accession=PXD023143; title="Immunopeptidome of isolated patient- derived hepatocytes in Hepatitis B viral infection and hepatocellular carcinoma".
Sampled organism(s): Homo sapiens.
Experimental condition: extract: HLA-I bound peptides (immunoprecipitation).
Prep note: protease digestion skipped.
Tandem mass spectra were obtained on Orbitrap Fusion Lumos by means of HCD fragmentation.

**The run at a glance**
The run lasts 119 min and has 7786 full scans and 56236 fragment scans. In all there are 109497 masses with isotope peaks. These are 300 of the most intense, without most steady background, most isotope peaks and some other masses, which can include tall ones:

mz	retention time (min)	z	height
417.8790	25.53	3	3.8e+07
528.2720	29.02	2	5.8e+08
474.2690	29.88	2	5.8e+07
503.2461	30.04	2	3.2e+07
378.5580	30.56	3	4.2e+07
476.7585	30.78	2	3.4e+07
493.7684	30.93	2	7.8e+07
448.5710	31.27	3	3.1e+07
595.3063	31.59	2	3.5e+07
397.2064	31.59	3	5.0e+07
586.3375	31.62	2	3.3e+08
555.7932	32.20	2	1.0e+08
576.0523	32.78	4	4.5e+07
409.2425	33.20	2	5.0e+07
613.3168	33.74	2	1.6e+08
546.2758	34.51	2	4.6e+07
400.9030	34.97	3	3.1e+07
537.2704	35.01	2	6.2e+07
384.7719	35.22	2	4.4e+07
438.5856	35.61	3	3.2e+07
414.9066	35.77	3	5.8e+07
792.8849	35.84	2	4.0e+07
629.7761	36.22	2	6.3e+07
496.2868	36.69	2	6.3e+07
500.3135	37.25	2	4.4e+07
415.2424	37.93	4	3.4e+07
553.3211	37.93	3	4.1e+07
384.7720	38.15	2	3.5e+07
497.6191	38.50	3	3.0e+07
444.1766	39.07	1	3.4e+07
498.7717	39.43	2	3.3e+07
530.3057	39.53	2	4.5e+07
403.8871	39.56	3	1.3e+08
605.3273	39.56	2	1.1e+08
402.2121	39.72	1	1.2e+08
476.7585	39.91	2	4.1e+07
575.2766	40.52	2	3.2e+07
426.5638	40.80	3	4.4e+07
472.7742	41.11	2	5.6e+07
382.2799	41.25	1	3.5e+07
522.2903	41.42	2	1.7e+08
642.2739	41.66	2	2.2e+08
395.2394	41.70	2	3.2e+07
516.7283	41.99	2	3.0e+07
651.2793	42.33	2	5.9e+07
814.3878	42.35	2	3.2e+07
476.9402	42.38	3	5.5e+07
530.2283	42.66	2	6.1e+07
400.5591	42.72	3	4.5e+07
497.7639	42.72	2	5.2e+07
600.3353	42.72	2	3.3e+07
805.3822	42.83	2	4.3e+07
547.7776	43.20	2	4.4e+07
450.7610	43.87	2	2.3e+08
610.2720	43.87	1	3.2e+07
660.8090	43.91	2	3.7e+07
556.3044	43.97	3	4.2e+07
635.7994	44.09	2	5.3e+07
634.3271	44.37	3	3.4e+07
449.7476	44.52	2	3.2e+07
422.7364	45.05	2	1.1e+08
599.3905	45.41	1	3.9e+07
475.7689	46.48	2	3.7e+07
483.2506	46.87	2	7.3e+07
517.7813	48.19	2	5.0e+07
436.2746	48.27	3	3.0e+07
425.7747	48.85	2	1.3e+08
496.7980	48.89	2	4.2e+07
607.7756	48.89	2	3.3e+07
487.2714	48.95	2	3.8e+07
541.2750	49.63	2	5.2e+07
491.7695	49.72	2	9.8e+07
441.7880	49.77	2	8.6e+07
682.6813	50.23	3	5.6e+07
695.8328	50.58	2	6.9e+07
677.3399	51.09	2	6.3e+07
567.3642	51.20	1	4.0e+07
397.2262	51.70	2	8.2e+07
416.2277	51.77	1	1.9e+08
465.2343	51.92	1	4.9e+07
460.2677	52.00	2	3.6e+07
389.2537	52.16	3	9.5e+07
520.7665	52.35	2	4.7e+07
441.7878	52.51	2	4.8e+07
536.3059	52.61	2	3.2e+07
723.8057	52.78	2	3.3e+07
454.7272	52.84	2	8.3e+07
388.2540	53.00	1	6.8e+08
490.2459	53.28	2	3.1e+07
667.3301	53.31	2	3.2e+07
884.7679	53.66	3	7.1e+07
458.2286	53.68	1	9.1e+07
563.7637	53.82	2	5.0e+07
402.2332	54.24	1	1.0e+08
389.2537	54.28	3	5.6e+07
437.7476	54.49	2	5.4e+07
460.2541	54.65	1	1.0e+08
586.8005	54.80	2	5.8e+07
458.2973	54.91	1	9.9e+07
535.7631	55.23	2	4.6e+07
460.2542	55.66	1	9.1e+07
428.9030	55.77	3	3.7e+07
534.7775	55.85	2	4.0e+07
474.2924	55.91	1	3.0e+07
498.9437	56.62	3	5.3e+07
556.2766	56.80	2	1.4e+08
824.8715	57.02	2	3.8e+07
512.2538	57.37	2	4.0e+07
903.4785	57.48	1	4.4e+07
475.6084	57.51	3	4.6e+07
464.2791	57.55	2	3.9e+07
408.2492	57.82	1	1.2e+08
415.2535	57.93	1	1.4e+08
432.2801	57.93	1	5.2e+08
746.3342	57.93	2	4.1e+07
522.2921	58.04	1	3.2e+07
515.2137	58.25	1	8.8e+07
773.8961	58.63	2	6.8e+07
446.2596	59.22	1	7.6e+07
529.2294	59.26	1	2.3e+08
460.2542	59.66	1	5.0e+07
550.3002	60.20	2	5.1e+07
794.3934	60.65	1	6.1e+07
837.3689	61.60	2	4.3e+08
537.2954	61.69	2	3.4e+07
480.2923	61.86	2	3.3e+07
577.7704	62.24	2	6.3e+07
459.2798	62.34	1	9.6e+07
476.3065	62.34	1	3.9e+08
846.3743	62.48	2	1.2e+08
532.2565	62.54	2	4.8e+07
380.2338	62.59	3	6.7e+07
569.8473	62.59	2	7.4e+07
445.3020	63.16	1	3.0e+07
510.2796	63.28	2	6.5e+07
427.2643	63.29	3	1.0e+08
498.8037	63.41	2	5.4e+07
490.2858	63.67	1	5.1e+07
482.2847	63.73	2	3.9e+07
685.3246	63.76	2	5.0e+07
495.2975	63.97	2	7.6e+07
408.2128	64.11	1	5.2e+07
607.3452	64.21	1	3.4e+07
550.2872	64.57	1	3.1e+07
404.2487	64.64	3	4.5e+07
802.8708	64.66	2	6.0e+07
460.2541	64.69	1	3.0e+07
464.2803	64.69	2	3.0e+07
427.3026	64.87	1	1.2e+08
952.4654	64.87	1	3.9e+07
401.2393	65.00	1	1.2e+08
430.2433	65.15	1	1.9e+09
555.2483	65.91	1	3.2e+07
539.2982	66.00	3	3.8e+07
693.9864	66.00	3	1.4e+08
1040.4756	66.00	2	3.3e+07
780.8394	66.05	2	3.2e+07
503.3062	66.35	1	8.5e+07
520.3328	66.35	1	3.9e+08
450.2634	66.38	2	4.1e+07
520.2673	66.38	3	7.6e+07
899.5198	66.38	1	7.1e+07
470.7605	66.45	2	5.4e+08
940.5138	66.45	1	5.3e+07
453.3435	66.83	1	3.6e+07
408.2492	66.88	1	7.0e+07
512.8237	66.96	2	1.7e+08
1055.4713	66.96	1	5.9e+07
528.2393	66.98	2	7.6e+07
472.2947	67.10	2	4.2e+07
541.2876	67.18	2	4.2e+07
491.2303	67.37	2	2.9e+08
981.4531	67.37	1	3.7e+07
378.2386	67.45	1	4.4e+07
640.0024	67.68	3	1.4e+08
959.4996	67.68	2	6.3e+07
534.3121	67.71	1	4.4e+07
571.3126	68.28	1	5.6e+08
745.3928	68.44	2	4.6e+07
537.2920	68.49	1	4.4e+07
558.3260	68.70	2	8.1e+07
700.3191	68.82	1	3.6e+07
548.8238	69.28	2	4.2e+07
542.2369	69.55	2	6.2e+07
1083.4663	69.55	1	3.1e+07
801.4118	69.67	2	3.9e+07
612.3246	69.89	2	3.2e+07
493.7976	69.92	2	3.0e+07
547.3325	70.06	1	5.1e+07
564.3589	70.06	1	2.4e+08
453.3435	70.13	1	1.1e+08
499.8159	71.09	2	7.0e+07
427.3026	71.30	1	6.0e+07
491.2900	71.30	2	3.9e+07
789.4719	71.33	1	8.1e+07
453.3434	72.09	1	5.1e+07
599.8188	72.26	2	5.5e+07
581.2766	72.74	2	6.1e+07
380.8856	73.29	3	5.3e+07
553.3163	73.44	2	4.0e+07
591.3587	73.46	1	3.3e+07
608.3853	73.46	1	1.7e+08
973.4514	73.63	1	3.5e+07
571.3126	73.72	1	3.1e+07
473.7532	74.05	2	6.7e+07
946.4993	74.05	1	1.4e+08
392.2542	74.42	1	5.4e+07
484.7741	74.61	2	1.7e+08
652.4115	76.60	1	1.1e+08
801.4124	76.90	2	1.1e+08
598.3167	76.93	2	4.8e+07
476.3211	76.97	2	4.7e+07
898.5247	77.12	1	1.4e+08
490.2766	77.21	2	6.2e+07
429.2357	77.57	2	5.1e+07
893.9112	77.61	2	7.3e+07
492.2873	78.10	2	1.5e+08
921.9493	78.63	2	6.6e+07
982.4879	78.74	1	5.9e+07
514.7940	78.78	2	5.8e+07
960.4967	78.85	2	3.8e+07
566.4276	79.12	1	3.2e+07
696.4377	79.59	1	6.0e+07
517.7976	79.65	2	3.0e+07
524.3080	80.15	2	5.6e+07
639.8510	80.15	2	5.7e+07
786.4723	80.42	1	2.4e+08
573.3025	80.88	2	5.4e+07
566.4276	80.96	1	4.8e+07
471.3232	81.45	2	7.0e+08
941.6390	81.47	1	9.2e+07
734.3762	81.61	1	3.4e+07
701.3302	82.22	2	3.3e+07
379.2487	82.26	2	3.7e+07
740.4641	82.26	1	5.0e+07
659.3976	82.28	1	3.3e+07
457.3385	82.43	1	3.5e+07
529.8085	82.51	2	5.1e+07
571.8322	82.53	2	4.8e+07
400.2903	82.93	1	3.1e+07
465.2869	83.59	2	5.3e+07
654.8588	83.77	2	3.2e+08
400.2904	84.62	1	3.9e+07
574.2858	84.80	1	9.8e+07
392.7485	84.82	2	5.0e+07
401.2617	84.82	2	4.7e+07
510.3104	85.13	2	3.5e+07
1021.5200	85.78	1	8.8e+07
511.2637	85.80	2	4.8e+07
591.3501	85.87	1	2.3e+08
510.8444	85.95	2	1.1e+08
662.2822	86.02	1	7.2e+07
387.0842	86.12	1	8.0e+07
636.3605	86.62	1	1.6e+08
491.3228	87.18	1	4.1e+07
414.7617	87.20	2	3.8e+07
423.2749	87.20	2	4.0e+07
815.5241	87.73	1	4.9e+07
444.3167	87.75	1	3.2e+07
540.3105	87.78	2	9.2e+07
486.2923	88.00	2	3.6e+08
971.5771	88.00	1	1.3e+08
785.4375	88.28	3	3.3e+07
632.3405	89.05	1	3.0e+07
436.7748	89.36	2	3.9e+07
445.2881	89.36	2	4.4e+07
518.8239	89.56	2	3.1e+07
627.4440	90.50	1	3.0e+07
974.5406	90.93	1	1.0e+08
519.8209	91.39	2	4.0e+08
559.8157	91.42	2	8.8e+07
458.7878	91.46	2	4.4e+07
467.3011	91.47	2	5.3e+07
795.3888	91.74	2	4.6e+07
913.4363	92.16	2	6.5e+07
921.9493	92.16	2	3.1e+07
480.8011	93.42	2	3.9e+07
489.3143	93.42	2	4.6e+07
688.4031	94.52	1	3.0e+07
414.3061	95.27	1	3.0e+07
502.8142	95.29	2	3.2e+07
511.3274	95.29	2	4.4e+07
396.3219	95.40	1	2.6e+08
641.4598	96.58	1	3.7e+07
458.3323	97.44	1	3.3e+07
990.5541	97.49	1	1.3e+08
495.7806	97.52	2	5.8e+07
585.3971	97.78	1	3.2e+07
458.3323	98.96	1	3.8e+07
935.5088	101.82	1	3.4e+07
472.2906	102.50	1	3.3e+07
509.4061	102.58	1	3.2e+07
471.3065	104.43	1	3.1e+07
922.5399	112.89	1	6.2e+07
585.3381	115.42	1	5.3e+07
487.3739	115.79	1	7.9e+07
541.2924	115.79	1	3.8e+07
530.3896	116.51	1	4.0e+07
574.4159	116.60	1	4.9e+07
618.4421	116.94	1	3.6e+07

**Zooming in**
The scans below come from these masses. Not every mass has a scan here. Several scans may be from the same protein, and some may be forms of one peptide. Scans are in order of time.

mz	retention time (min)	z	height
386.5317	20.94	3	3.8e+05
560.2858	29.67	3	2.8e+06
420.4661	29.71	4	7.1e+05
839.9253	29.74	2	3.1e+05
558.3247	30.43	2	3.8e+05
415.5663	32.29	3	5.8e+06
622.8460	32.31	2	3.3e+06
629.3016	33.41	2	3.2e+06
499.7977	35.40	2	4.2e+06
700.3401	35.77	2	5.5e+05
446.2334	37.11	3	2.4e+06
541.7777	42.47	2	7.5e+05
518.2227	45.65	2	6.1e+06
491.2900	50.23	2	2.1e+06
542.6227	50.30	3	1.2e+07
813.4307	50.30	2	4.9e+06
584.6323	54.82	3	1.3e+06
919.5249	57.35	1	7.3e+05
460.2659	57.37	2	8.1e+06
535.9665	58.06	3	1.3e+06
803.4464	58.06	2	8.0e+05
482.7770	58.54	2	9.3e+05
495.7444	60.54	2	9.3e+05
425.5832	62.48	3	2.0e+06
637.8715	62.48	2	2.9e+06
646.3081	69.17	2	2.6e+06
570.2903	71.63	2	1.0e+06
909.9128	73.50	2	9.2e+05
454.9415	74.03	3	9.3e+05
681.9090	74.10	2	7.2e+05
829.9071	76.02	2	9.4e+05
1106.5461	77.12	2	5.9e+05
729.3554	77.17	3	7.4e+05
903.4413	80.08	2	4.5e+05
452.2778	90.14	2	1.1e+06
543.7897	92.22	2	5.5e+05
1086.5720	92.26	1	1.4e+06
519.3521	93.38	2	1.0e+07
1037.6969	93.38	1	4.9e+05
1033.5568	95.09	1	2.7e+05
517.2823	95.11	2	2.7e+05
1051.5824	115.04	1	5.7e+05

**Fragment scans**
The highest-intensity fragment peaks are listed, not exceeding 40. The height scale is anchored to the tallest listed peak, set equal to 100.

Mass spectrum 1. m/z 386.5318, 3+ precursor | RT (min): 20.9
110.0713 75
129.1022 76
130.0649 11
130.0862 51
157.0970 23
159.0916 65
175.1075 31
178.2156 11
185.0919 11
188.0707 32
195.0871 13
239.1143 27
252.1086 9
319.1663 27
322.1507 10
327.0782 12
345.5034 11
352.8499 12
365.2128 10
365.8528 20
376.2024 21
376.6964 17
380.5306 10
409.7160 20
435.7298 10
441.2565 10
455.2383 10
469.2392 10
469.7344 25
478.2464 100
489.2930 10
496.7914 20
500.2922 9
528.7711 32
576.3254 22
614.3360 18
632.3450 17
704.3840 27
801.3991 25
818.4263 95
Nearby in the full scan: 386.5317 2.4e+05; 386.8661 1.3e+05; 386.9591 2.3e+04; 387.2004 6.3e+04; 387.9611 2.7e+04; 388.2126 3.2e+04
Ion assignments: 489.2930: y3 +RKW, 576.3254: y4 +S, 704.3840: y5 +Q, 818.4263: y6 +N, 409.7160: y6++, 478.2464: y7++ +H, 319.1663: y7+++, 528.7711: y8++ +T, 352.8499: y8+++, 801.3991: y6-NH3, 469.2392: y7-H2O++, 469.7344: y7-NH3++, 185.0919: b2-H2O, 322.1507: b3-H2O, 175.1075: a2, 380.5306: parent-H2O+++, 239.1143: int. TH, 252.1086: int. HN, 500.2922: int. QSRK, 110.0713: immonium H, 159.0916: immonium W
Best hit: TTHNQSRKW (99%)
From: Large ribosomal subunit protein eL29 (RPL29, P47914)

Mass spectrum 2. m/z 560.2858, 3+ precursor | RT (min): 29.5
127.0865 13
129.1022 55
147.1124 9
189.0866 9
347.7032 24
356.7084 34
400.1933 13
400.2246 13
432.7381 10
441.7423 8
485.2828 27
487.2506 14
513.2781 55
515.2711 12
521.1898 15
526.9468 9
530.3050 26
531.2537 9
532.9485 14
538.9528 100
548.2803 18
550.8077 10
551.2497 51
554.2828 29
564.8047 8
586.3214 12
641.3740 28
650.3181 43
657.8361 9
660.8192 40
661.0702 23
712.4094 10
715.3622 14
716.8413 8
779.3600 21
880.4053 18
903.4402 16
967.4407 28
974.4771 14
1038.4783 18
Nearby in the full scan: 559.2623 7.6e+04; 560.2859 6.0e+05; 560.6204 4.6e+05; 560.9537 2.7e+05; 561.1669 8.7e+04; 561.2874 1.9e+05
Ion assignments: 147.1124: y1 +K, 551.2497: y5, 650.3181: y6 +V, 779.3600: y7 +E, 880.4053: y8 +T, 967.4407: y9 +S, 1038.4783: y10 +A, 400.1933: b3 +REN, 513.2781: b4 +I, 641.3740: b5 +K, 712.4094: b6 +A, 356.7084: b6++, 400.2246: b7++ +S, 515.2711: b9++ +TE, 564.8047: b10++ +V, 657.8361: b12++ +GE, 129.1022: y1-H2O, 487.2506: y5-CH4SO, 586.3214: y6-CH4SO, 715.3622: y7-CH4SO, 903.4402: y9-CH4SO, 974.4771: y10-CH4SO, 347.7032: b6-H2O++, 441.7423: b8-H2O++, 485.2828: a4, 538.9528: parent-CH4SO+++, 554.2828: parent-H2O+++, 189.0866: int. ST
Best hit: RENIKASTEVGEM(ox)AK (99%)
From: Adenylate kinase 4, mitochondrial (AK4, P27144)

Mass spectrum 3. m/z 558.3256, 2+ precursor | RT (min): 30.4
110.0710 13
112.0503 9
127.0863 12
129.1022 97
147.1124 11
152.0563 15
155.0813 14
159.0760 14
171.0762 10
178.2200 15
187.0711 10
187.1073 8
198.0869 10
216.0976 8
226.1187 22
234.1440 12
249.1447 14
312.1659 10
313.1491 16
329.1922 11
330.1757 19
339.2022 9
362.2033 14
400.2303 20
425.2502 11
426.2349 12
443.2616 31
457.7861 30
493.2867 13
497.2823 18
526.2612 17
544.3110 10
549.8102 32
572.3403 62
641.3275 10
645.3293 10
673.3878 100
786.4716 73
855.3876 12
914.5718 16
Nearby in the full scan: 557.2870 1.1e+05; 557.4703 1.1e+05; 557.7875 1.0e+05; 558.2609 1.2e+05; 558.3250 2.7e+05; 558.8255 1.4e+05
Ion assignments: 147.1124: y1 +K, 234.1440: y2 +S, 362.2033: y3 +Q, 572.3403: y5 +PI, 673.3878: y6 +T, 786.4716: y7 +I, 914.5718: y8 +K, 457.7861: y8++, 330.1757: b3 +SNK, 443.2616: b4 +I, 544.3110: b5 +T, 129.1022: y1-H2O, 312.1659: b3-H2O, 313.1491: b3-NH3, 425.2502: b4-H2O, 426.2349: b4-NH3, 549.8102: parent-NH3++, 198.0869: int. QS-H2O, 216.0976: int. QS, 339.2022: int. PIQ
Best hit: SNKITPIQSK (99%)
From: Adenylate kinase 4, mitochondrial (AK4, P27144)

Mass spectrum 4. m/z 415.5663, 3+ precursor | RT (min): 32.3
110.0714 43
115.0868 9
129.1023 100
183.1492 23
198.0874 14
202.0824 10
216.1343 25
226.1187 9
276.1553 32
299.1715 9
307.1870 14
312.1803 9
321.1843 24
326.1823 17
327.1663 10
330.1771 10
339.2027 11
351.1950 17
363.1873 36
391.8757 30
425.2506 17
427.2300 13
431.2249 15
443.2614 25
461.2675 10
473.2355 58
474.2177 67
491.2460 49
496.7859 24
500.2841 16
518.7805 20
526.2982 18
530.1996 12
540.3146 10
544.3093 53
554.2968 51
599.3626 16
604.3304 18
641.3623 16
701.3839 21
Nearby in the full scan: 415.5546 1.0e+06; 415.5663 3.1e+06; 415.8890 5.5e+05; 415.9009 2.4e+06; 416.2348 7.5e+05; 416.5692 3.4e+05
Relative to scan 3, this peptide measures about 129.04 Da heavier. The peaks in common include scan 3's b3, b4 and b5. Moved by the same mass: that scan's y1 to 276.1553 (y2 here), y2 to 363.1873 (y3 here), y3 to 491.2460 (y4 here), y5 to 701.3839 (y6 here).
Ion assignments: 276.1553: y2 +KE, 363.1873: y3 +S, 491.2460: y4 +Q, 604.3304: y5 +I, 701.3839: y6 +P, 351.1950: y6++, 202.0824: b2 +SN, 330.1771: b3 +K, 443.2614: b4 +I, 544.3093: b5 +T, 641.3623: b6 +P, 321.1843: b6++, 473.2355: y4-H2O, 474.2177: y4-NH3, 425.2506: b4-H2O, 526.2982: b5-H2O, 312.1803: b6-H2O++, 540.3146: b10-H2O++, 216.1343: int. SK, 339.2027: int. PIQ
Best hit: SNKITPIQSKE (99%)
From: Adenylate kinase 4, mitochondrial (AK4, P27144)

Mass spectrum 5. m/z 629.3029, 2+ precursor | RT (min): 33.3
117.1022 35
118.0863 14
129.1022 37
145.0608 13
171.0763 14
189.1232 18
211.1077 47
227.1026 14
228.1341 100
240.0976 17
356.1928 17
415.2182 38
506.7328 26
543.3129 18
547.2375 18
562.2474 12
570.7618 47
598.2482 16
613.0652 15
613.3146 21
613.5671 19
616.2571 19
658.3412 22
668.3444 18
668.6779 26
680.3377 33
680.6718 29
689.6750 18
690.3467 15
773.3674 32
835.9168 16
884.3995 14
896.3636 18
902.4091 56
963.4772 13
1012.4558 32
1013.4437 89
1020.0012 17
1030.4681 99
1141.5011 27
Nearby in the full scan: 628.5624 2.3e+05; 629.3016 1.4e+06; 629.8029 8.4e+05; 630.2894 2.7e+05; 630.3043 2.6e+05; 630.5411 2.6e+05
Ion assignments: 118.0863: y1 +V, 189.1232: y2 +A, 415.2182: y4 +PE, 543.3129: y5 +K, 658.3412: y6 +D, 773.3674: y7 +D, 902.4091: y8 +E, 1030.4681: y9 +Q, 228.1341: b2 +VQ, 356.1928: b3 +Q, 570.7618: b10++, 884.3995: y8-H2O, 1012.4558: y9-H2O, 1013.4437: y9-NH3, 506.7328: y9-H2O++, 1141.5011: y10-NH3, 211.1077: b2-NH3, 562.2474: b10-NH3++, 227.1026: int. PE
Best hit: VQQEDDKPEAV (99%)
From: Adenylate kinase 4, mitochondrial (AK4, P27144)

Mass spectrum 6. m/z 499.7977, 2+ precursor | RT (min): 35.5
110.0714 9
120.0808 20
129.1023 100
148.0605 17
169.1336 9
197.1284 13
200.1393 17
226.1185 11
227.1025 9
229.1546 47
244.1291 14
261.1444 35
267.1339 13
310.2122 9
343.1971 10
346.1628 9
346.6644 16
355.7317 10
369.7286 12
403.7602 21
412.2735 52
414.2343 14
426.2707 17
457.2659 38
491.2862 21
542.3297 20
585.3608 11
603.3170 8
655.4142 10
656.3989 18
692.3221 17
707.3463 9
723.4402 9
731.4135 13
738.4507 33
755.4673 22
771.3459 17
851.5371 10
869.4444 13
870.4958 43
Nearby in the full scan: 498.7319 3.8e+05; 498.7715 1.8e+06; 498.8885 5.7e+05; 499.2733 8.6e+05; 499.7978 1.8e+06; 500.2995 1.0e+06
Ion assignments: 148.0605: y1 +E, 261.1444: y2 +I, 457.2659: y4 +PV, 585.3608: y5 +K, 656.3989: y6 +A, 755.4673: y7 +V, 870.4958: y8 +D, 244.1291: b2 +KD, 343.1971: b3 +V, 414.2343: b4 +A, 542.3297: b5 +K, 738.4507: b7 +PV, 369.7286: b7++, 851.5371: b8 +I, 426.2707: b8++, 226.1185: b2-H2O, 227.1025: b2-NH3, 491.2862: parent-NH3++, 169.1336: int. PV-CO, 197.1284: int. PV, 200.1393: int. AK, 310.2122: int. PVI
Best hit: KDVAKPVIE (99%)
From: Adenylate kinase 4, mitochondrial (AK4, P27144)

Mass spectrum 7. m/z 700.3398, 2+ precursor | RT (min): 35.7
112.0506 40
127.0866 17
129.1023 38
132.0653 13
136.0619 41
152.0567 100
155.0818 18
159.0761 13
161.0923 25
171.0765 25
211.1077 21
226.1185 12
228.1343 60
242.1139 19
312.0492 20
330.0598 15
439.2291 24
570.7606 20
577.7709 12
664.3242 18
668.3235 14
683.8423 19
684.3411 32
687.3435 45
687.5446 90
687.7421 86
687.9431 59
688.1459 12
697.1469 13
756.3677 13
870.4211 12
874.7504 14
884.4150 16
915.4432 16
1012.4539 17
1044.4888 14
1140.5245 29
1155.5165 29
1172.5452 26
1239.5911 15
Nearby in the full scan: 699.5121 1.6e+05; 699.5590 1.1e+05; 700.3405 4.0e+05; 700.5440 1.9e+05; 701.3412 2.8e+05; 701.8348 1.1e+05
Relative to scan 5, this peptide measures about 142.07 Da heavier. Recurring here: that scan's b2 and b10++. Shifted by that mass: that scan's y7 to 915.4432 (y9 here), y8 to 1044.4888 (y10 here), y9 to 1172.5452 (y11 here).
Ion assignments: 161.0923: y2 +AA, 915.4432: y9, 1044.4888: y10 +E, 1172.5452: y11 +Q, 228.1343: b2 +VQ, 1140.5245: b10, 570.7606: b10++, 1239.5911: b11 +V, 1155.5165: y11-NH3, 577.7709: y11-H2O++, 211.1077: b2-NH3
Best hit: VQQEDDKPEAVAA (90%)
From: Adenylate kinase 4, mitochondrial (AK4, P27144)

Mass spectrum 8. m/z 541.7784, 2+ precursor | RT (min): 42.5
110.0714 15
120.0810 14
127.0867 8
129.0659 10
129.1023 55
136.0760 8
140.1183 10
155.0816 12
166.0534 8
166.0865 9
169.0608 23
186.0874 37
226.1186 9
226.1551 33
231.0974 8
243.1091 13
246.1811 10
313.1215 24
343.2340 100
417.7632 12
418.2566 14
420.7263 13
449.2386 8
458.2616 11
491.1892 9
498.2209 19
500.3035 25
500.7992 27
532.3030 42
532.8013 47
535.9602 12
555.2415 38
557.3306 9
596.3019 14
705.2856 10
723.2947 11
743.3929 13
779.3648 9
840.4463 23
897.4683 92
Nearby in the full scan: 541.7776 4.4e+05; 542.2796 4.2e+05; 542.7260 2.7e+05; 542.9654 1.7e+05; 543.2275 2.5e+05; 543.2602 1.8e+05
Ion assignments: 246.1811: y2 +KV, 343.2340: y3 +P, 458.2616: y4 +D, 557.3306: y5 +V, 743.3929: y7 +GE, 840.4463: y8 +P, 420.7263: y8++, 897.4683: y9 +G, 449.2386: y9++, 186.0874: b2 +GQ, 243.1091: b3 +G, 169.0608: b2-NH3, 723.2947: b8-NH3, 127.0867: int. GP-CO, 155.0816: int. GP, 226.1551: int. PK, 498.2209: int. PGEVD
Best hit: GQGPGEVDPKV (99%)
From: NADH dehydrogenase [ubiquinone] 1 beta subcomplex subunit 7 (NDUFB7, P17568)

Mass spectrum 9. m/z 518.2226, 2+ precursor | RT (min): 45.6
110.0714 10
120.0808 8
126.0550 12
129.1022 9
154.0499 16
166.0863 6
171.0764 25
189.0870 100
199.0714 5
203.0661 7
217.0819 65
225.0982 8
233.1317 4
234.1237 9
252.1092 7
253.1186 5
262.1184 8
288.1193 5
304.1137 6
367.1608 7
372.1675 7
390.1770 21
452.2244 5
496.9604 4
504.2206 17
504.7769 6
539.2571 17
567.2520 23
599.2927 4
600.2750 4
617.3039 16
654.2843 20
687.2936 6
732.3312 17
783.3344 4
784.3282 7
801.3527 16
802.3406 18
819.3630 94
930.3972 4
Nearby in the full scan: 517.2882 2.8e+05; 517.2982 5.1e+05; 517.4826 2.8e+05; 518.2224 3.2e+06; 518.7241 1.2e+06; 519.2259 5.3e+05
Ion assignments: 166.0863: y1 +F, 253.1186: y2 +S, 390.1770: y3 +H, 504.2206: y4 +N, 617.3039: y5 +L, 732.3312: y6 +D, 819.3630: y7 +S, 217.0819: b2 +SE, 304.1137: b3 +S, 783.3344: b7, 372.1675: y3-H2O, 599.2927: y5-H2O, 600.2750: y5-NH3, 801.3527: y7-H2O, 802.3406: y7-NH3, 930.3972: y8-H2O, 199.0714: b2-H2O, 189.0870: a2, 203.0661: int. SD, 225.0982: int. HS, 252.1092: int. NH, 452.2244: int. LNHS, 110.0714: immonium H, 120.0808: immonium F
Best hit: SESDLNHSF (99%)
From: Ubiquitin-conjugating enzyme E2 J1 (UBE2J1, Q9Y385)

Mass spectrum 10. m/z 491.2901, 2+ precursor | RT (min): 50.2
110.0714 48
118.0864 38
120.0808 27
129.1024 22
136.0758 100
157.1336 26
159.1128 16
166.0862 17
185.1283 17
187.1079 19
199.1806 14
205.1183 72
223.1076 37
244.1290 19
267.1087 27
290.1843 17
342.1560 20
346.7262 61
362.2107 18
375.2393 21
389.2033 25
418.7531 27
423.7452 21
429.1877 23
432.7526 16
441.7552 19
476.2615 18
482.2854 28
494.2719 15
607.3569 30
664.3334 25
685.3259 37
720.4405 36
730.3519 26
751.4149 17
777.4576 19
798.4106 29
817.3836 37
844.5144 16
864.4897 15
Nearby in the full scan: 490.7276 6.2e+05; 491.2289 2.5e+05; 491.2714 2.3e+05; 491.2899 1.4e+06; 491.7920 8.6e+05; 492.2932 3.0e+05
Ion assignments: 118.0864: y1 +V, 205.1183: y2 +S, 844.5144: y8, 267.1087: b2 +HE, 494.2719: b4 +KV, 607.3569: b5 +L, 720.4405: b6 +L, 777.4576: b7 +G, 864.4897: b8 +S, 432.7526: b8++, 187.1079: y2-H2O, 244.1290: y3-H2O, 476.2615: b4-H2O, 423.7452: b8-H2O++, 482.2854: parent-H2O++, 110.0714: immonium H
Best hit: HEKVLLGSV (99%)
From: Mitochondrial dicarboxylate carrier (SLC25A10, Q9UBX3)

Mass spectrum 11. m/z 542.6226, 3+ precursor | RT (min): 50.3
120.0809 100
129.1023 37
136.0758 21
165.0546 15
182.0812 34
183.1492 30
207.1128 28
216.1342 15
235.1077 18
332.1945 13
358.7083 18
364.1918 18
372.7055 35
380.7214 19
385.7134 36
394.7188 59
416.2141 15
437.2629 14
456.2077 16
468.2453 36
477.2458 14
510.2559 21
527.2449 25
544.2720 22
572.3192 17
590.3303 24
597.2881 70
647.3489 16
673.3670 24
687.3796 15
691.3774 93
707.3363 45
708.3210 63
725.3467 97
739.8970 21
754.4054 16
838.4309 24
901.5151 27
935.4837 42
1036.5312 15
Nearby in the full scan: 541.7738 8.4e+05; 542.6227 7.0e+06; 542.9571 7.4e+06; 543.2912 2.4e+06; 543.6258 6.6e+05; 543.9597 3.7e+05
Ion assignments: 182.0812: y1 +Y, 510.2559: y4 +KEA, 597.2881: y5 +S, 725.3467: y6 +Q, 838.4309: y7 +I, 935.4837: y8 +P, 468.2453: y8++, 1036.5312: y9 +T, 739.8970: y13++, 235.1077: b2 +FS, 477.2458: b4 +NK, 590.3303: b5 +I, 691.3774: b6 +T, 394.7188: b7++ +P, 901.5151: b8 +I, 687.3796: b12++, 707.3363: y6-H2O, 708.3210: y6-NH3, 572.3192: b5-H2O, 673.3670: b6-H2O, 385.7134: b7-H2O++, 207.1128: a2, 216.1342: int. SK, 416.2141: int. SKEA, 120.0809: immonium F, 136.0758: immonium Y
Best hit: FSNKITPIQSKEAY (99%)
From: Adenylate kinase 4, mitochondrial (AK4, P27144)

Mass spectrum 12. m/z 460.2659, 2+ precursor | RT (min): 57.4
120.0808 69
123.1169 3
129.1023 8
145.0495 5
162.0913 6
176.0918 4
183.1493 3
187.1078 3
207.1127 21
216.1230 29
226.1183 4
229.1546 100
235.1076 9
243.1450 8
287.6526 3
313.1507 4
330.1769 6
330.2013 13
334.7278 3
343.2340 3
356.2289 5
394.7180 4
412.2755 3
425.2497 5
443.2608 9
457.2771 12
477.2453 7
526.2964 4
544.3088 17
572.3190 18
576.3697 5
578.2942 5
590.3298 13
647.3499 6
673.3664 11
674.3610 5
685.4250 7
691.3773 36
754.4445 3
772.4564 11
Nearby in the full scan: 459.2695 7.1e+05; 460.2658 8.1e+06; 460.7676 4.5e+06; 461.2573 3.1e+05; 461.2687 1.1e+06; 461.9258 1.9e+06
Compared with scan 11, this peptide measures about 706.33 Da lighter. Shared peaks include that scan's b2, b4, b5, b6 and b7++. Shifted by that mass: that scan's y8 to 229.1546 (y2 here), y9 to 330.2013 (y3 here).
Ion assignments: 229.1546: y2 +PI, 330.2013: y3 +T, 685.4250: y6 +NKI, 772.4564: y7 +S, 235.1076: b2 +FS, 477.2453: b4 +NK, 590.3298: b5 +I, 691.3773: b6 +T, 394.7180: b7++ +P, 754.4445: y7-H2O, 572.3190: b5-H2O, 673.3664: b6-H2O, 207.1127: a2, 243.1450: int. NK, 330.1769: int. SNK, 343.2340: int. KIT, 356.2289: int. NKI, 443.2608: int. SNKI, 457.2771: int. NKIT, 120.0808: immonium F
Best hit: FSNKITPI (99%)
From: Adenylate kinase 4, mitochondrial (AK4, P27144)

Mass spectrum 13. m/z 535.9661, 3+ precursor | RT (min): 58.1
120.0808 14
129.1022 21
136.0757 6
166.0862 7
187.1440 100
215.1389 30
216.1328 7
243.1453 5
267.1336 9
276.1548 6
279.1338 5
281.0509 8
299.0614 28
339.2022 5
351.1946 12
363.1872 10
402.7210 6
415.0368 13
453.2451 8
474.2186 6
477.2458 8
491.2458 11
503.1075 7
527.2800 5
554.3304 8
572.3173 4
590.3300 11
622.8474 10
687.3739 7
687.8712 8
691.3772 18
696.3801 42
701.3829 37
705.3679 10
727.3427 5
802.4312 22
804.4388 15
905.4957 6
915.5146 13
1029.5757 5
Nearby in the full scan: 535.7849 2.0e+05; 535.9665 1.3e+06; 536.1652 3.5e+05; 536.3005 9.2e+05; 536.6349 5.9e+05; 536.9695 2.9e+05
Against scan 4, this peptide measures about 361.20 Da heavier. Shared peaks include that scan's y2, y3, y4, y6 and y6++. Moved by the same mass: that scan's b3 to 691.3772 (b6 here).
Ion assignments: 276.1548: y2 +KE, 363.1872: y3 +S, 491.2458: y4 +Q, 701.3829: y6 +PI, 351.1946: y6++, 802.4312: y7 +T, 915.5146: y8 +I, 622.8474: y11++ +SNK, 696.3801: y12++ +F, 215.1389: b2 +TL, 691.3772: b6, 474.2186: y4-NH3, 687.3739: y12-H2O++, 687.8712: y12-NH3++, 187.1440: a2, 216.1328: int. SK, 243.1453: int. NK, 339.2022: int. PIQ, 477.2458: int. FSNK, 554.3304: int. PIQSK, 120.0808: immonium F
Best hit: TLFSNKITPIQSKE (99%)
From: Adenylate kinase 4, mitochondrial (AK4, P27144)

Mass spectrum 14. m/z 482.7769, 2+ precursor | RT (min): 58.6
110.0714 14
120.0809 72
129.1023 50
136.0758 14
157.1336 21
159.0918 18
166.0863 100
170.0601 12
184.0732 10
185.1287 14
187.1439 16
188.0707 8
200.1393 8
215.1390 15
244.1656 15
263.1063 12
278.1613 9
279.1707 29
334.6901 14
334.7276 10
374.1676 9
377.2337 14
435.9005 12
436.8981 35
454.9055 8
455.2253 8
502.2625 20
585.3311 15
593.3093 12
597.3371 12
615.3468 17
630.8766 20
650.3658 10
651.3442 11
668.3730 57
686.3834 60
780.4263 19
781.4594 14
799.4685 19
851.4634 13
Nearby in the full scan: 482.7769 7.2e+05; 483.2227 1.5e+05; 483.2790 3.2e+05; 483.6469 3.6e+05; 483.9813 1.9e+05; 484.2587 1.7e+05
Ion assignments: 166.0863: y1 +F, 279.1707: y2 +L, 780.4263: y7, 851.4634: y8 +A, 185.1287: b2 +LA, 585.3311: b6, 686.3834: b7 +T, 799.4685: b8 +L, 668.3730: b7-H2O, 334.6901: b7-H2O++, 781.4594: b8-H2O, 157.1336: a2, 187.1439: int. TL-CO, 200.1393: int. AK, 215.1390: int. TL, 374.1676: int. NSAT, 120.0809: immonium F
Best hit: LAKNSATLF (99%)
From: Mortality factor 4-like protein 1 (MORF4L1, Q9UBU8)

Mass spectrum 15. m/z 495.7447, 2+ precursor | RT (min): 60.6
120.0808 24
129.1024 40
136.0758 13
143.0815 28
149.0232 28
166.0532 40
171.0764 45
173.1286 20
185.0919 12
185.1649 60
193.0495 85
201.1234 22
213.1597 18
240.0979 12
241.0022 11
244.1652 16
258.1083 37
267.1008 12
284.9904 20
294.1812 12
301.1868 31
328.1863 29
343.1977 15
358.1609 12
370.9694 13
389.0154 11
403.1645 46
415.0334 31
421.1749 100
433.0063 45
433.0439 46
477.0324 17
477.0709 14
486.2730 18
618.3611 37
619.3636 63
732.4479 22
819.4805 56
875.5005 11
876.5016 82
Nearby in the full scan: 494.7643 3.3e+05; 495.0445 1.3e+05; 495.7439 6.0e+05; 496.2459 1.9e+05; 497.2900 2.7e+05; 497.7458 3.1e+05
Ion assignments: 166.0532: y1 +M(ox), 267.1008: y2 +T, 421.1749: y4 +PG, 213.1597: b2 +LV, 328.1863: b3 +D, 403.1645: y4-H2O, 185.1649: a2, 358.1609: int. DLE
Best hit: LVDLEPGTM(ox) (99%)
From: Tubulin beta-4B chain (TUBB4B, P68371) (or a close relative)

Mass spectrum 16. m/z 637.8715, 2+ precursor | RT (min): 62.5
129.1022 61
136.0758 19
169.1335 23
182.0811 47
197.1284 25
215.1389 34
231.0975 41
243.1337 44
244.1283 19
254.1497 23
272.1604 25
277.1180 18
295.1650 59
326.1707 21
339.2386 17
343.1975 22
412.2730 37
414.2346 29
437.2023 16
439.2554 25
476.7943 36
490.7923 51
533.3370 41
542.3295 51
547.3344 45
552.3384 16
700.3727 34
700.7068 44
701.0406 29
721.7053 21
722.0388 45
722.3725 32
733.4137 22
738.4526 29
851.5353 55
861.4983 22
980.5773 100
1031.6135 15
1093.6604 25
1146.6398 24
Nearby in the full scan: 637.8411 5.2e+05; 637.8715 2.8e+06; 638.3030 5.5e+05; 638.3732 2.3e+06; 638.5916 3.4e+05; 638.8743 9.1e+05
Compared with scan 6, this peptide measures about 276.15 Da heavier. Recurring here: scan 6's b2, b3, b4, b5, b7 and b8. Moved by the same mass: that scan's y4 to 733.4137 (y6 here), y7 to 1031.6135 (y9 here), y8 to 1146.6398 (y10 here).
Ion assignments: 182.0811: y1 +Y, 295.1650: y2 +L, 733.4137: y6, 1031.6135: y9 +VAK, 1146.6398: y10 +D, 244.1283: b2 +KD, 343.1975: b3 +V, 414.2346: b4 +A, 542.3295: b5 +K, 738.4526: b7 +PV, 851.5353: b8 +I, 980.5773: b9 +E, 490.7923: b9++, 1093.6604: b10 +L, 547.3344: b10++, 326.1707: b3-NH3, 169.1335: int. PV-CO, 197.1284: int. PV, 215.1389: int. IE-CO, 243.1337: int. IE, 439.2554: int. PVIE, 552.3384: int. PVIEL, 136.0758: immonium Y
Best hit: KDVAKPVIELY (99%)
From: Adenylate kinase 4, mitochondrial (AK4, P27144)

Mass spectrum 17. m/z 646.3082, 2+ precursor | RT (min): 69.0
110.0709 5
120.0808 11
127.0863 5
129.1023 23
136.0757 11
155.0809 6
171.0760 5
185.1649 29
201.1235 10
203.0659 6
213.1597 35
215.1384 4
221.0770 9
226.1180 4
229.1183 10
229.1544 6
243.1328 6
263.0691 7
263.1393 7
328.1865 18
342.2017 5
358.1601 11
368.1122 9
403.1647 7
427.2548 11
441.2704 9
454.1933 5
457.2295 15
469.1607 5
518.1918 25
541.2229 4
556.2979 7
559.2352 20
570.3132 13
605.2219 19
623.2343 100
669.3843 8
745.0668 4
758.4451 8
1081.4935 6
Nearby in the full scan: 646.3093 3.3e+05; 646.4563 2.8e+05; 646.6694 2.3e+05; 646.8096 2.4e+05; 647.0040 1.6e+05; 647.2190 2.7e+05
Ion assignments: 221.0770: y2 +DS, 368.1122: y3 +M(ox), 469.1607: y4 +T, 623.2343: y6 +PG, 213.1597: b2 +VL, 427.2548: b4 +VD, 669.3843: b6 +LE, 203.0659: y2-H2O, 559.2352: y6-CH4SO, 605.2219: y6-H2O, 185.1649: a2, 127.0863: int. PG-CO, 155.0809: int. PG, 201.1235: int. DL-CO, 215.1384: int. LE-CO, 229.1183: int. DL, 243.1328: int. LE, 263.0691: int. M(ox)D, 328.1865: int. LVD, 358.1601: int. DLE, 403.1647: int. PGTM(ox), 441.2704: int. LVDL, 457.2295: int. VDLE, 518.1918: int. PGTM(ox)D
Best hit: VLVDLEPGTM(ox)DS (98%)
From: Tubulin beta-4B chain (TUBB4B, P68371) (or a close relative)

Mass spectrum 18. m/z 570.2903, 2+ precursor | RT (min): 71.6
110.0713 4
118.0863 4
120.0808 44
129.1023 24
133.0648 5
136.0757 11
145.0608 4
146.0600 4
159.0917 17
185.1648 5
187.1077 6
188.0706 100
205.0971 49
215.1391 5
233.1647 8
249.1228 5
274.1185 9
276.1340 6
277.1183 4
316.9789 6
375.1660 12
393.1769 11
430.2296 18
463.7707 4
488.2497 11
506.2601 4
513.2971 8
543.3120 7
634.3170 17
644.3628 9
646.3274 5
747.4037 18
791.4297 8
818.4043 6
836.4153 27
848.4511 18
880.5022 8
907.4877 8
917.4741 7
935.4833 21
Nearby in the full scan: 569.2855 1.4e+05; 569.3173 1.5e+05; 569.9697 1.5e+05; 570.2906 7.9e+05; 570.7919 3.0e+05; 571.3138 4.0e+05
Ion assignments: 205.0971: y1 +W, 634.3170: y5, 747.4037: y6 +I, 848.4511: y7 +T, 145.0608: b2 +GS, 393.1769: b4 +FT, 506.2601: b5 +I, 836.4153: b8 +KSD, 935.4833: b9 +V, 274.1185: b3-H2O, 375.1660: b4-H2O, 488.2497: b5-H2O, 818.4043: b8-H2O, 917.4741: b9-H2O, 907.4877: a9, 215.1391: int. TI, 249.1228: int. FT, 430.2296: int. KSDV, 120.0808: immonium F, 159.0917: immonium W
Best hit: GSFTIKSDVW (99%)
From: Tyrosine-protein kinase HCK (HCK, P08631)

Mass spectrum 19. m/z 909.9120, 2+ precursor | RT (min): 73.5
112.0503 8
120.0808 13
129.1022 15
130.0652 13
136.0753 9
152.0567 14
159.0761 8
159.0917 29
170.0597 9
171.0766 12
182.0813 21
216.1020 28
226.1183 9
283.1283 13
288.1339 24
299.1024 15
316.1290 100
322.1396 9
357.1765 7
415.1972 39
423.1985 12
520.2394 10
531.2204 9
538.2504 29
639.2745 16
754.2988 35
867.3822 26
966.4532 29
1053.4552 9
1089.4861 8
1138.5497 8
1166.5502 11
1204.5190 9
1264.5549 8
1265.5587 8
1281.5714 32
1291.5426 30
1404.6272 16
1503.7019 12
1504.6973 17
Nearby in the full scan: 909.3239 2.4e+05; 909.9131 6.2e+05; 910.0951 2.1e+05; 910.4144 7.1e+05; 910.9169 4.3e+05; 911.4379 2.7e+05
Ion assignments: 182.0813: y1 +Y, 283.1283: y2 +T, 538.2504: y5 +PTG, 1089.4861: y10, 1204.5190: y11 +D, 1291.5426: y12 +S, 1404.6272: y13 +I, 1503.7019: y14 +V, 316.1290: b2 +WE, 415.1972: b3 +V, 1053.4552: b9, 1166.5502: b10 +I, 1281.5714: b11 +D, 322.1396: y3-H2O, 520.2394: y5-H2O, 288.1339: a2, 1138.5497: a10, 159.0761: int. TG, 357.1765: int. PTGT, 423.1985: int. HGID, 136.0753: immonium Y, 159.0917: immonium W, 1504.6973: y14 isotope
Best hit: WEVISDEHGIDPTGTY (99%)
From: Tubulin beta-4B chain (TUBB4B, P68371) (or a close relative)

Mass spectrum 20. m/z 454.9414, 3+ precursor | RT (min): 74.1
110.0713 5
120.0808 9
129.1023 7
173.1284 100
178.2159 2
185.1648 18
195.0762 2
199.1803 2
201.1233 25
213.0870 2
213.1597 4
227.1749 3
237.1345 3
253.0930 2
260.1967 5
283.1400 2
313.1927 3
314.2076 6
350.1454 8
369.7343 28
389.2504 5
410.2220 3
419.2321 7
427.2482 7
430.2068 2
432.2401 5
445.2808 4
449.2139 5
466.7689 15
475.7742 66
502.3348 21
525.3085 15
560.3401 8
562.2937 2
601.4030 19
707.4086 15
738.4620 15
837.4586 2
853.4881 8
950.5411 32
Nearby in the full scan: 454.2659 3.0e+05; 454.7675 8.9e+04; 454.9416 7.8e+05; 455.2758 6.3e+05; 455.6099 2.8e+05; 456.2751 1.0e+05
Ion assignments: 389.2504: y3 +TRL, 502.3348: y4 +I, 601.4030: y5 +V, 738.4620: y6 +H, 369.7343: y6++, 853.4881: y7 +D, 427.2482: y7++, 950.5411: y8 +P, 475.7742: y8++, 525.3085: y9++ +V, 201.1233: b2 +SL, 314.2076: b3 +L, 466.7689: y8-H2O++, 173.1284: a2, 185.1648: int. LV-CO, 199.1803: int. LL-CO, 213.0870: int. PD, 213.1597: int. LV, 227.1749: int. LL, 237.1345: int. HV, 253.0930: int. DH, 350.1454: int. PDH, 449.2139: int. VPDH, 110.0713: immonium H
Best hit: SLLVPDHVITRL (99%)
From: Adenylate kinase 4, mitochondrial (AK4, P27144)

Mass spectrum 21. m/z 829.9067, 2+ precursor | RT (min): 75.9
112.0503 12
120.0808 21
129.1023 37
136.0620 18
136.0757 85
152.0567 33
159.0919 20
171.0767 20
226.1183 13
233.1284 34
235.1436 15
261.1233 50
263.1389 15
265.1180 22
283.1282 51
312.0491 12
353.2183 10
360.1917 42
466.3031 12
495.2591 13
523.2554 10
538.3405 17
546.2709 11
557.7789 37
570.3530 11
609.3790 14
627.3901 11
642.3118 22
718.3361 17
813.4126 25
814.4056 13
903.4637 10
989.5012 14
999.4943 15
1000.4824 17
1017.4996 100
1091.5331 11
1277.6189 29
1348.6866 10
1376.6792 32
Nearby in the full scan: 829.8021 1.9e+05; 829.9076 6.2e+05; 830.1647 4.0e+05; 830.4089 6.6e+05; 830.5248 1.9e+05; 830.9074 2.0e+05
Ion assignments: 283.1282: y2 +YT, 642.3118: y5 +PYV, 718.3361: b7, 1017.4996: b9 +IW, 557.7789: b10++ +P, 1277.6189: b11 +Y, 1376.6792: b12 +V, 265.1180: y2-H2O, 813.4126: b8-H2O, 999.4943: b9-H2O, 989.5012: a9, 1348.6866: a12, 233.1284: int. PY-CO, 235.1436: int. YV-CO, 261.1233: int. PY, 263.1389: int. YV, 360.1917: int. PYV, 523.2554: int. PYVY, 546.2709: int. WPYV, 136.0757: immonium Y, 159.0919: immonium W
Best hit: SGTETNKIWPYVYT (90%)
From: Adenylate kinase 4, mitochondrial (AK4, P27144)

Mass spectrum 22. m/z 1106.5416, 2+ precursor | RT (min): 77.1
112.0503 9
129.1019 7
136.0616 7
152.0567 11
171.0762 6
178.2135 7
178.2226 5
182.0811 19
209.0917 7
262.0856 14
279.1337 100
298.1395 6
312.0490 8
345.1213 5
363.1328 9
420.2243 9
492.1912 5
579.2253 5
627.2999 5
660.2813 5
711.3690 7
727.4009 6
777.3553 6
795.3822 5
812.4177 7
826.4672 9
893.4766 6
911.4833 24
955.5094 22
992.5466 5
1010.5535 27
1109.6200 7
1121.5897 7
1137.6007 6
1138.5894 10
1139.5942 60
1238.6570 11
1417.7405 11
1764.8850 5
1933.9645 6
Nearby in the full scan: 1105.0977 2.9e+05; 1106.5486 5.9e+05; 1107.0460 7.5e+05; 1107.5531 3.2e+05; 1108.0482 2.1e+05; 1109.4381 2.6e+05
Ion assignments: 182.0811: y1 +Y, 279.1337: y2 +P, 262.0856: b2 +M(ox)N, 363.1328: b3 +T, 1933.9645: b18, 345.1213: b3-H2O, 492.1912: b4-H2O, 579.2253: b5-H2O, 777.3553: b7-H2O
Best hit: M(ox)NTFSVVPSPKVSDTVVEPY (90%)
From: Tubulin beta-4B chain (TUBB4B, P68371) (or a close relative)

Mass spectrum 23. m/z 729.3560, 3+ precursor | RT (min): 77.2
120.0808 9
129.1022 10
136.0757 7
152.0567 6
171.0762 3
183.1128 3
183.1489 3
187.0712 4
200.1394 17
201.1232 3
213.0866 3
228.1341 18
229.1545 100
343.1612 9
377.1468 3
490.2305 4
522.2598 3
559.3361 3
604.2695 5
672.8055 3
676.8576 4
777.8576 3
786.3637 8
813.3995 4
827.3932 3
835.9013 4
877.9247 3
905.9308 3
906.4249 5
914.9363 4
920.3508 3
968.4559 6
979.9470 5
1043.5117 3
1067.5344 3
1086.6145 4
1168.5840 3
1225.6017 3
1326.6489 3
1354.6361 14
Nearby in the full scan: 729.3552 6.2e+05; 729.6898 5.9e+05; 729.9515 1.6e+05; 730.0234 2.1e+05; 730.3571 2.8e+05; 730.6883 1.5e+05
Ion assignments: 229.1545: y2 +PL, 228.1341: b2 +NL, 343.1612: b3 +D, 490.2305: b4 +F, 604.2695: b5 +N, 786.3637: b14++, 835.9013: b15++ +V, 914.9363: b17++ +TG, 777.8576: b14-NH3++, 905.9308: b17-H2O++, 906.4249: b17-NH3++, 200.1394: a2, 183.1128: int. VT-H2O, 187.0712: int. GE, 201.1232: int. VT, 377.1468: int. DFN, 120.0808: immonium F
Best hit: NLDFNPPHVHGIDDVTGEPL (90%)
From: Adenylate kinase 4, mitochondrial (AK4, P27144)

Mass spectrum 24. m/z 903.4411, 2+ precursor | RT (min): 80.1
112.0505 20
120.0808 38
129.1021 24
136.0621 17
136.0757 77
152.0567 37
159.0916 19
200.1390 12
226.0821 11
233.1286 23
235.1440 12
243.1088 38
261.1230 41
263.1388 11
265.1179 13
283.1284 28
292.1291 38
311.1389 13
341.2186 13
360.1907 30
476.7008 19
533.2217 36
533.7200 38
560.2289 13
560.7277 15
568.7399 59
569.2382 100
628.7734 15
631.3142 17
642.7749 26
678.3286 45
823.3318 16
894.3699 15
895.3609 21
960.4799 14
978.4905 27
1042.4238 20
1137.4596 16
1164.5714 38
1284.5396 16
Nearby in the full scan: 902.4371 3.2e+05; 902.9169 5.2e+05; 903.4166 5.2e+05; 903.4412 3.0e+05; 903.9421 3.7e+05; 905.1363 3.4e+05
Relative to scan 21, the neutral mass is about 147.07 Da heavier. Shared peaks include scan 21's y2. Moved by the same mass, divided by the ion's charge: that scan's b9 to 1164.5714 (b10 here), b10++ to 631.3142 (b11++ here).
Ion assignments: 283.1284: y2 +YT, 292.1291: b3 +FSG, 978.4905: b9, 1164.5714: b10 +W, 631.3142: b11++ +P, 265.1179: y2-H2O, 960.4799: b9-H2O, 360.1907: int. PYV, 120.0808: immonium F, 136.0757: immonium Y, 159.0916: immonium W
Best hit: FSGTETNKIWPYVYT (90%)
From: Adenylate kinase 4, mitochondrial (AK4, P27144)

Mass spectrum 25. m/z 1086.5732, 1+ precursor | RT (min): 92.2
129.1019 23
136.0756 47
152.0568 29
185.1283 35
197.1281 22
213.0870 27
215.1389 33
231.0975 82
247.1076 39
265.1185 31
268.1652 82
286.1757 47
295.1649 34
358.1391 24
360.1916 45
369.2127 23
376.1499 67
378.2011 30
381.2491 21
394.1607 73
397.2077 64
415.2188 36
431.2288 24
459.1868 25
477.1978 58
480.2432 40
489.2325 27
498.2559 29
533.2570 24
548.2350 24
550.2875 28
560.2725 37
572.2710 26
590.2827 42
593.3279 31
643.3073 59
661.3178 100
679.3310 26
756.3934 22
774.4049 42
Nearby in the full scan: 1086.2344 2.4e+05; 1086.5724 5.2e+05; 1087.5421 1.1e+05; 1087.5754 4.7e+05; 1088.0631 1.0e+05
Ion assignments: 295.1649: y2 +YL, 185.1283: b2 +AL, 286.1757: b3 +T, 415.2188: b4 +E, 679.3310: b6 +YT, 397.2077: b4-H2O, 560.2725: b5-H2O, 661.3178: b6-H2O, 774.4049: b7-H2O, 360.1916: int. YTL-H2O, 376.1499: int. TEY-H2O, 378.2011: int. YTL, 394.1607: int. TEY, 136.0756: immonium Y
Best hit: ALTEYTLYL (99%)
From: Ubiquitin conjugation factor E4 A (UBE4A, Q14139)

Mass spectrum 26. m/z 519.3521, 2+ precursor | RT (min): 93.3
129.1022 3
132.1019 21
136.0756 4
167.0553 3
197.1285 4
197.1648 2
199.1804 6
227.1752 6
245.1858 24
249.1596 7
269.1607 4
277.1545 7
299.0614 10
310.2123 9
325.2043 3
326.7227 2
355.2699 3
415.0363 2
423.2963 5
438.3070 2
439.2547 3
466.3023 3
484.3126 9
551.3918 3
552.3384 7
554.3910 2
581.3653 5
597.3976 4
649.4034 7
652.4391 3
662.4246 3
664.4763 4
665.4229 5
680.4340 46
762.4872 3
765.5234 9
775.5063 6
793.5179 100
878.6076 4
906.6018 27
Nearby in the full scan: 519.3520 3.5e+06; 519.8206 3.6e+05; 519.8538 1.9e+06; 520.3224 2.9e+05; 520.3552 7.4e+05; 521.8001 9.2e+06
Ion assignments: 132.1019: y1 +L, 245.1858: y2 +L, 554.3910: y5 +PVL, 355.2699: b3 +KLL, 484.3126: b4 +E, 581.3653: b5 +P, 680.4340: b6 +V, 793.5179: b7 +L, 906.6018: b8 +L, 227.1752: y2-H2O, 665.4229: y6-H2O, 466.3023: b4-H2O, 662.4246: b6-H2O, 775.5063: b7-H2O, 652.4391: a6, 765.5234: a7, 878.6076: a8, 197.1285: int. PV, 310.2123: int. PVL, 423.2963: int. PVLL, 439.2547: int. LEPV
Best hit: KLLEPVLLL (99%)
From: Small ribosomal subunit protein uS9 (RPS16, P62249)

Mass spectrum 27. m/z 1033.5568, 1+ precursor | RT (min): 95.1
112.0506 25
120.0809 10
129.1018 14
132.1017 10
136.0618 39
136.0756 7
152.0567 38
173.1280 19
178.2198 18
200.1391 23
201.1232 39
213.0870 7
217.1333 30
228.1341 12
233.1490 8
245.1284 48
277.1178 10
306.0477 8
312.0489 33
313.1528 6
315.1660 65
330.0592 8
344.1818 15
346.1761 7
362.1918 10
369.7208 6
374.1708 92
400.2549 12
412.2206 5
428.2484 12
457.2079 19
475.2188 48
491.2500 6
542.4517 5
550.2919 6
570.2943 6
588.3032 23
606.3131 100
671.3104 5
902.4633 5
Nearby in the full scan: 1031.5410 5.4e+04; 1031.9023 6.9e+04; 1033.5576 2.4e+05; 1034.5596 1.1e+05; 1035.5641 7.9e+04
Ion assignments: 132.1017: y1 +L, 233.1490: y2 +T, 362.1918: y3 +E, 606.3131: y5 +PF, 201.1232: b2 +SL, 315.1660: b3 +N, 428.2484: b4 +I, 902.4633: b8, 344.1818: y3-H2O, 491.2500: y4-H2O, 588.3032: y5-H2O, 173.1280: a2, 400.2549: a4, 374.1708: int. PFE, 475.2188: int. PFET, 120.0809: immonium F
Best hit: SLNIPFETL (99%)
From: Adenylate kinase 4, mitochondrial (AK4, P27144)

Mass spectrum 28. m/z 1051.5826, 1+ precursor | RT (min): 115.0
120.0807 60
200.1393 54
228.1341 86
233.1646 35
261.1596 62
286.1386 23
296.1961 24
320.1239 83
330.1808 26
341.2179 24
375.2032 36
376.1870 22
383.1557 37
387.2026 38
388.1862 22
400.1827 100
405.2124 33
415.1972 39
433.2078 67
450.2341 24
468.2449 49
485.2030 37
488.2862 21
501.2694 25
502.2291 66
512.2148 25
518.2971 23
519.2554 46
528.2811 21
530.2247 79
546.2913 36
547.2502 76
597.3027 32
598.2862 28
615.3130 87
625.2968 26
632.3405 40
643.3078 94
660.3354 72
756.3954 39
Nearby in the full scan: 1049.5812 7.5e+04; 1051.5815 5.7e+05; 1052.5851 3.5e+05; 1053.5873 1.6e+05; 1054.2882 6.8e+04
Ion assignments: 228.1341: b2 +NL, 400.1827: b4 +GD, 547.2502: b5 +F, 660.3354: b6 +L, 261.1596: y2-H2O, 383.1557: b4-NH3, 530.2247: b5-NH3, 643.3078: b6-NH3, 756.3954: b7-NH3, 200.1393: a2, 519.2554: a5, 632.3405: a6, 286.1386: int. LGD, 320.1239: int. GDF, 376.1870: int. DFL, 433.2078: int. LGDF, 120.0807: immonium F
Best hit: NLGDFLIFL (99%)
From: Ubiquitin conjugation factor E4 A (UBE4A, Q14139)

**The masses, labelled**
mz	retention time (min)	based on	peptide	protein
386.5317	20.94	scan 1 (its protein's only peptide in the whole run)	TTHNQSRKW	RPL29 (rests on one peptide)
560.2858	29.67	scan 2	RENIKASTEVGEM(ox)AK	AK4
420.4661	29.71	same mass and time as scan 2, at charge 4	RENIKASTEVGEM(ox)AK	AK4
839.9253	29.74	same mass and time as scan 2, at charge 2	RENIKASTEVGEM(ox)AK	AK4
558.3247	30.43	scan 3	SNKITPIQSK	AK4
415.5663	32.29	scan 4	SNKITPIQSKE	AK4
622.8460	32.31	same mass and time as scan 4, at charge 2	SNKITPIQSKE	AK4
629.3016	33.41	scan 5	VQQEDDKPEAV	AK4
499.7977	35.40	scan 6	KDVAKPVIE	AK4
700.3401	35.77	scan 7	VQQEDDKPEAVAA	AK4
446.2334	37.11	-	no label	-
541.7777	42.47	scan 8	GQGPGEVDPKV	NDUFB7
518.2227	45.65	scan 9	SESDLNHSF	UBE2J1
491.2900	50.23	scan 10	HEKVLLGSV	SLC25A10
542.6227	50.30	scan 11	FSNKITPIQSKEAY	AK4
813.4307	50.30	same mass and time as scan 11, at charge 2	FSNKITPIQSKEAY	AK4
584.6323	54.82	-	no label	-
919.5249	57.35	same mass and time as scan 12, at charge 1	FSNKITPI	AK4
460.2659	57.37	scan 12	FSNKITPI	AK4
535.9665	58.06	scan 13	TLFSNKITPIQSKE	AK4
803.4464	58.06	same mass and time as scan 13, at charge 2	TLFSNKITPIQSKE	AK4
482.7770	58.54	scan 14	LAKNSATLF	MORF4L1
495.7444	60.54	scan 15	LVDLEPGTM(ox)	TUBB4B (or a close relative)
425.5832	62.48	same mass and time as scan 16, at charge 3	KDVAKPVIELY	AK4
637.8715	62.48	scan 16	KDVAKPVIELY	AK4
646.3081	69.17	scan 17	VLVDLEPGTM(ox)DS	TUBB4B (or a close relative)
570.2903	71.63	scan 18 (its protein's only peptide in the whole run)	GSFTIKSDVW	HCK (rests on one peptide)
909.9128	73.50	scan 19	WEVISDEHGIDPTGTY	TUBB4B (or a close relative)
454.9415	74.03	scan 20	SLLVPDHVITRL	AK4
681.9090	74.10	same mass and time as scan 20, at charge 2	SLLVPDHVITRL	AK4
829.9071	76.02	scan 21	SGTETNKIWPYVYT	AK4
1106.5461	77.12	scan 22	M(ox)NTFSVVPSPKVSDTVVEPY	TUBB4B (or a close relative)
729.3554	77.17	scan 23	NLDFNPPHVHGIDDVTGEPL	AK4
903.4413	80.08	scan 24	FSGTETNKIWPYVYT	AK4
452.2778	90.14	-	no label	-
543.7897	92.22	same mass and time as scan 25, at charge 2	ALTEYTLYL	UBE4A
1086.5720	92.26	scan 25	ALTEYTLYL	UBE4A
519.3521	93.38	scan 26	KLLEPVLLL	RPS16
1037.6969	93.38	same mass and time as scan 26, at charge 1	KLLEPVLLL	RPS16
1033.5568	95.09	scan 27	SLNIPFETL	AK4
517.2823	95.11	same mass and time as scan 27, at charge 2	SLNIPFETL	AK4
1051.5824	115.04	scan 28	NLGDFLIFL	UBE4A

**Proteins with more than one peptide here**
- Scans 2, 3, 4, 5, 6, 7, 11, 12, 13, 16, 20, 21, 23, 24 and 27: 15 peptides of Adenylate kinase 4, mitochondrial (AK4, P27144). These scans cover residues 41-55, 61-72, 111-119, 137-169, 175-185 and 194-223 of its 223 residues.
- Scans 15, 17, 19 and 22: 4 peptides of Tubulin beta-4B chain (TUBB4B, P68371). These scans cover residues 21-36, 64-75 and 164-183 of its 445 residues. Each could also come from a close relative.
- Scans 25 and 28: 2 peptides of Ubiquitin conjugation factor E4 A (UBE4A, Q14139). These scans cover residues 512-520 and 631-639 of its 1066 residues.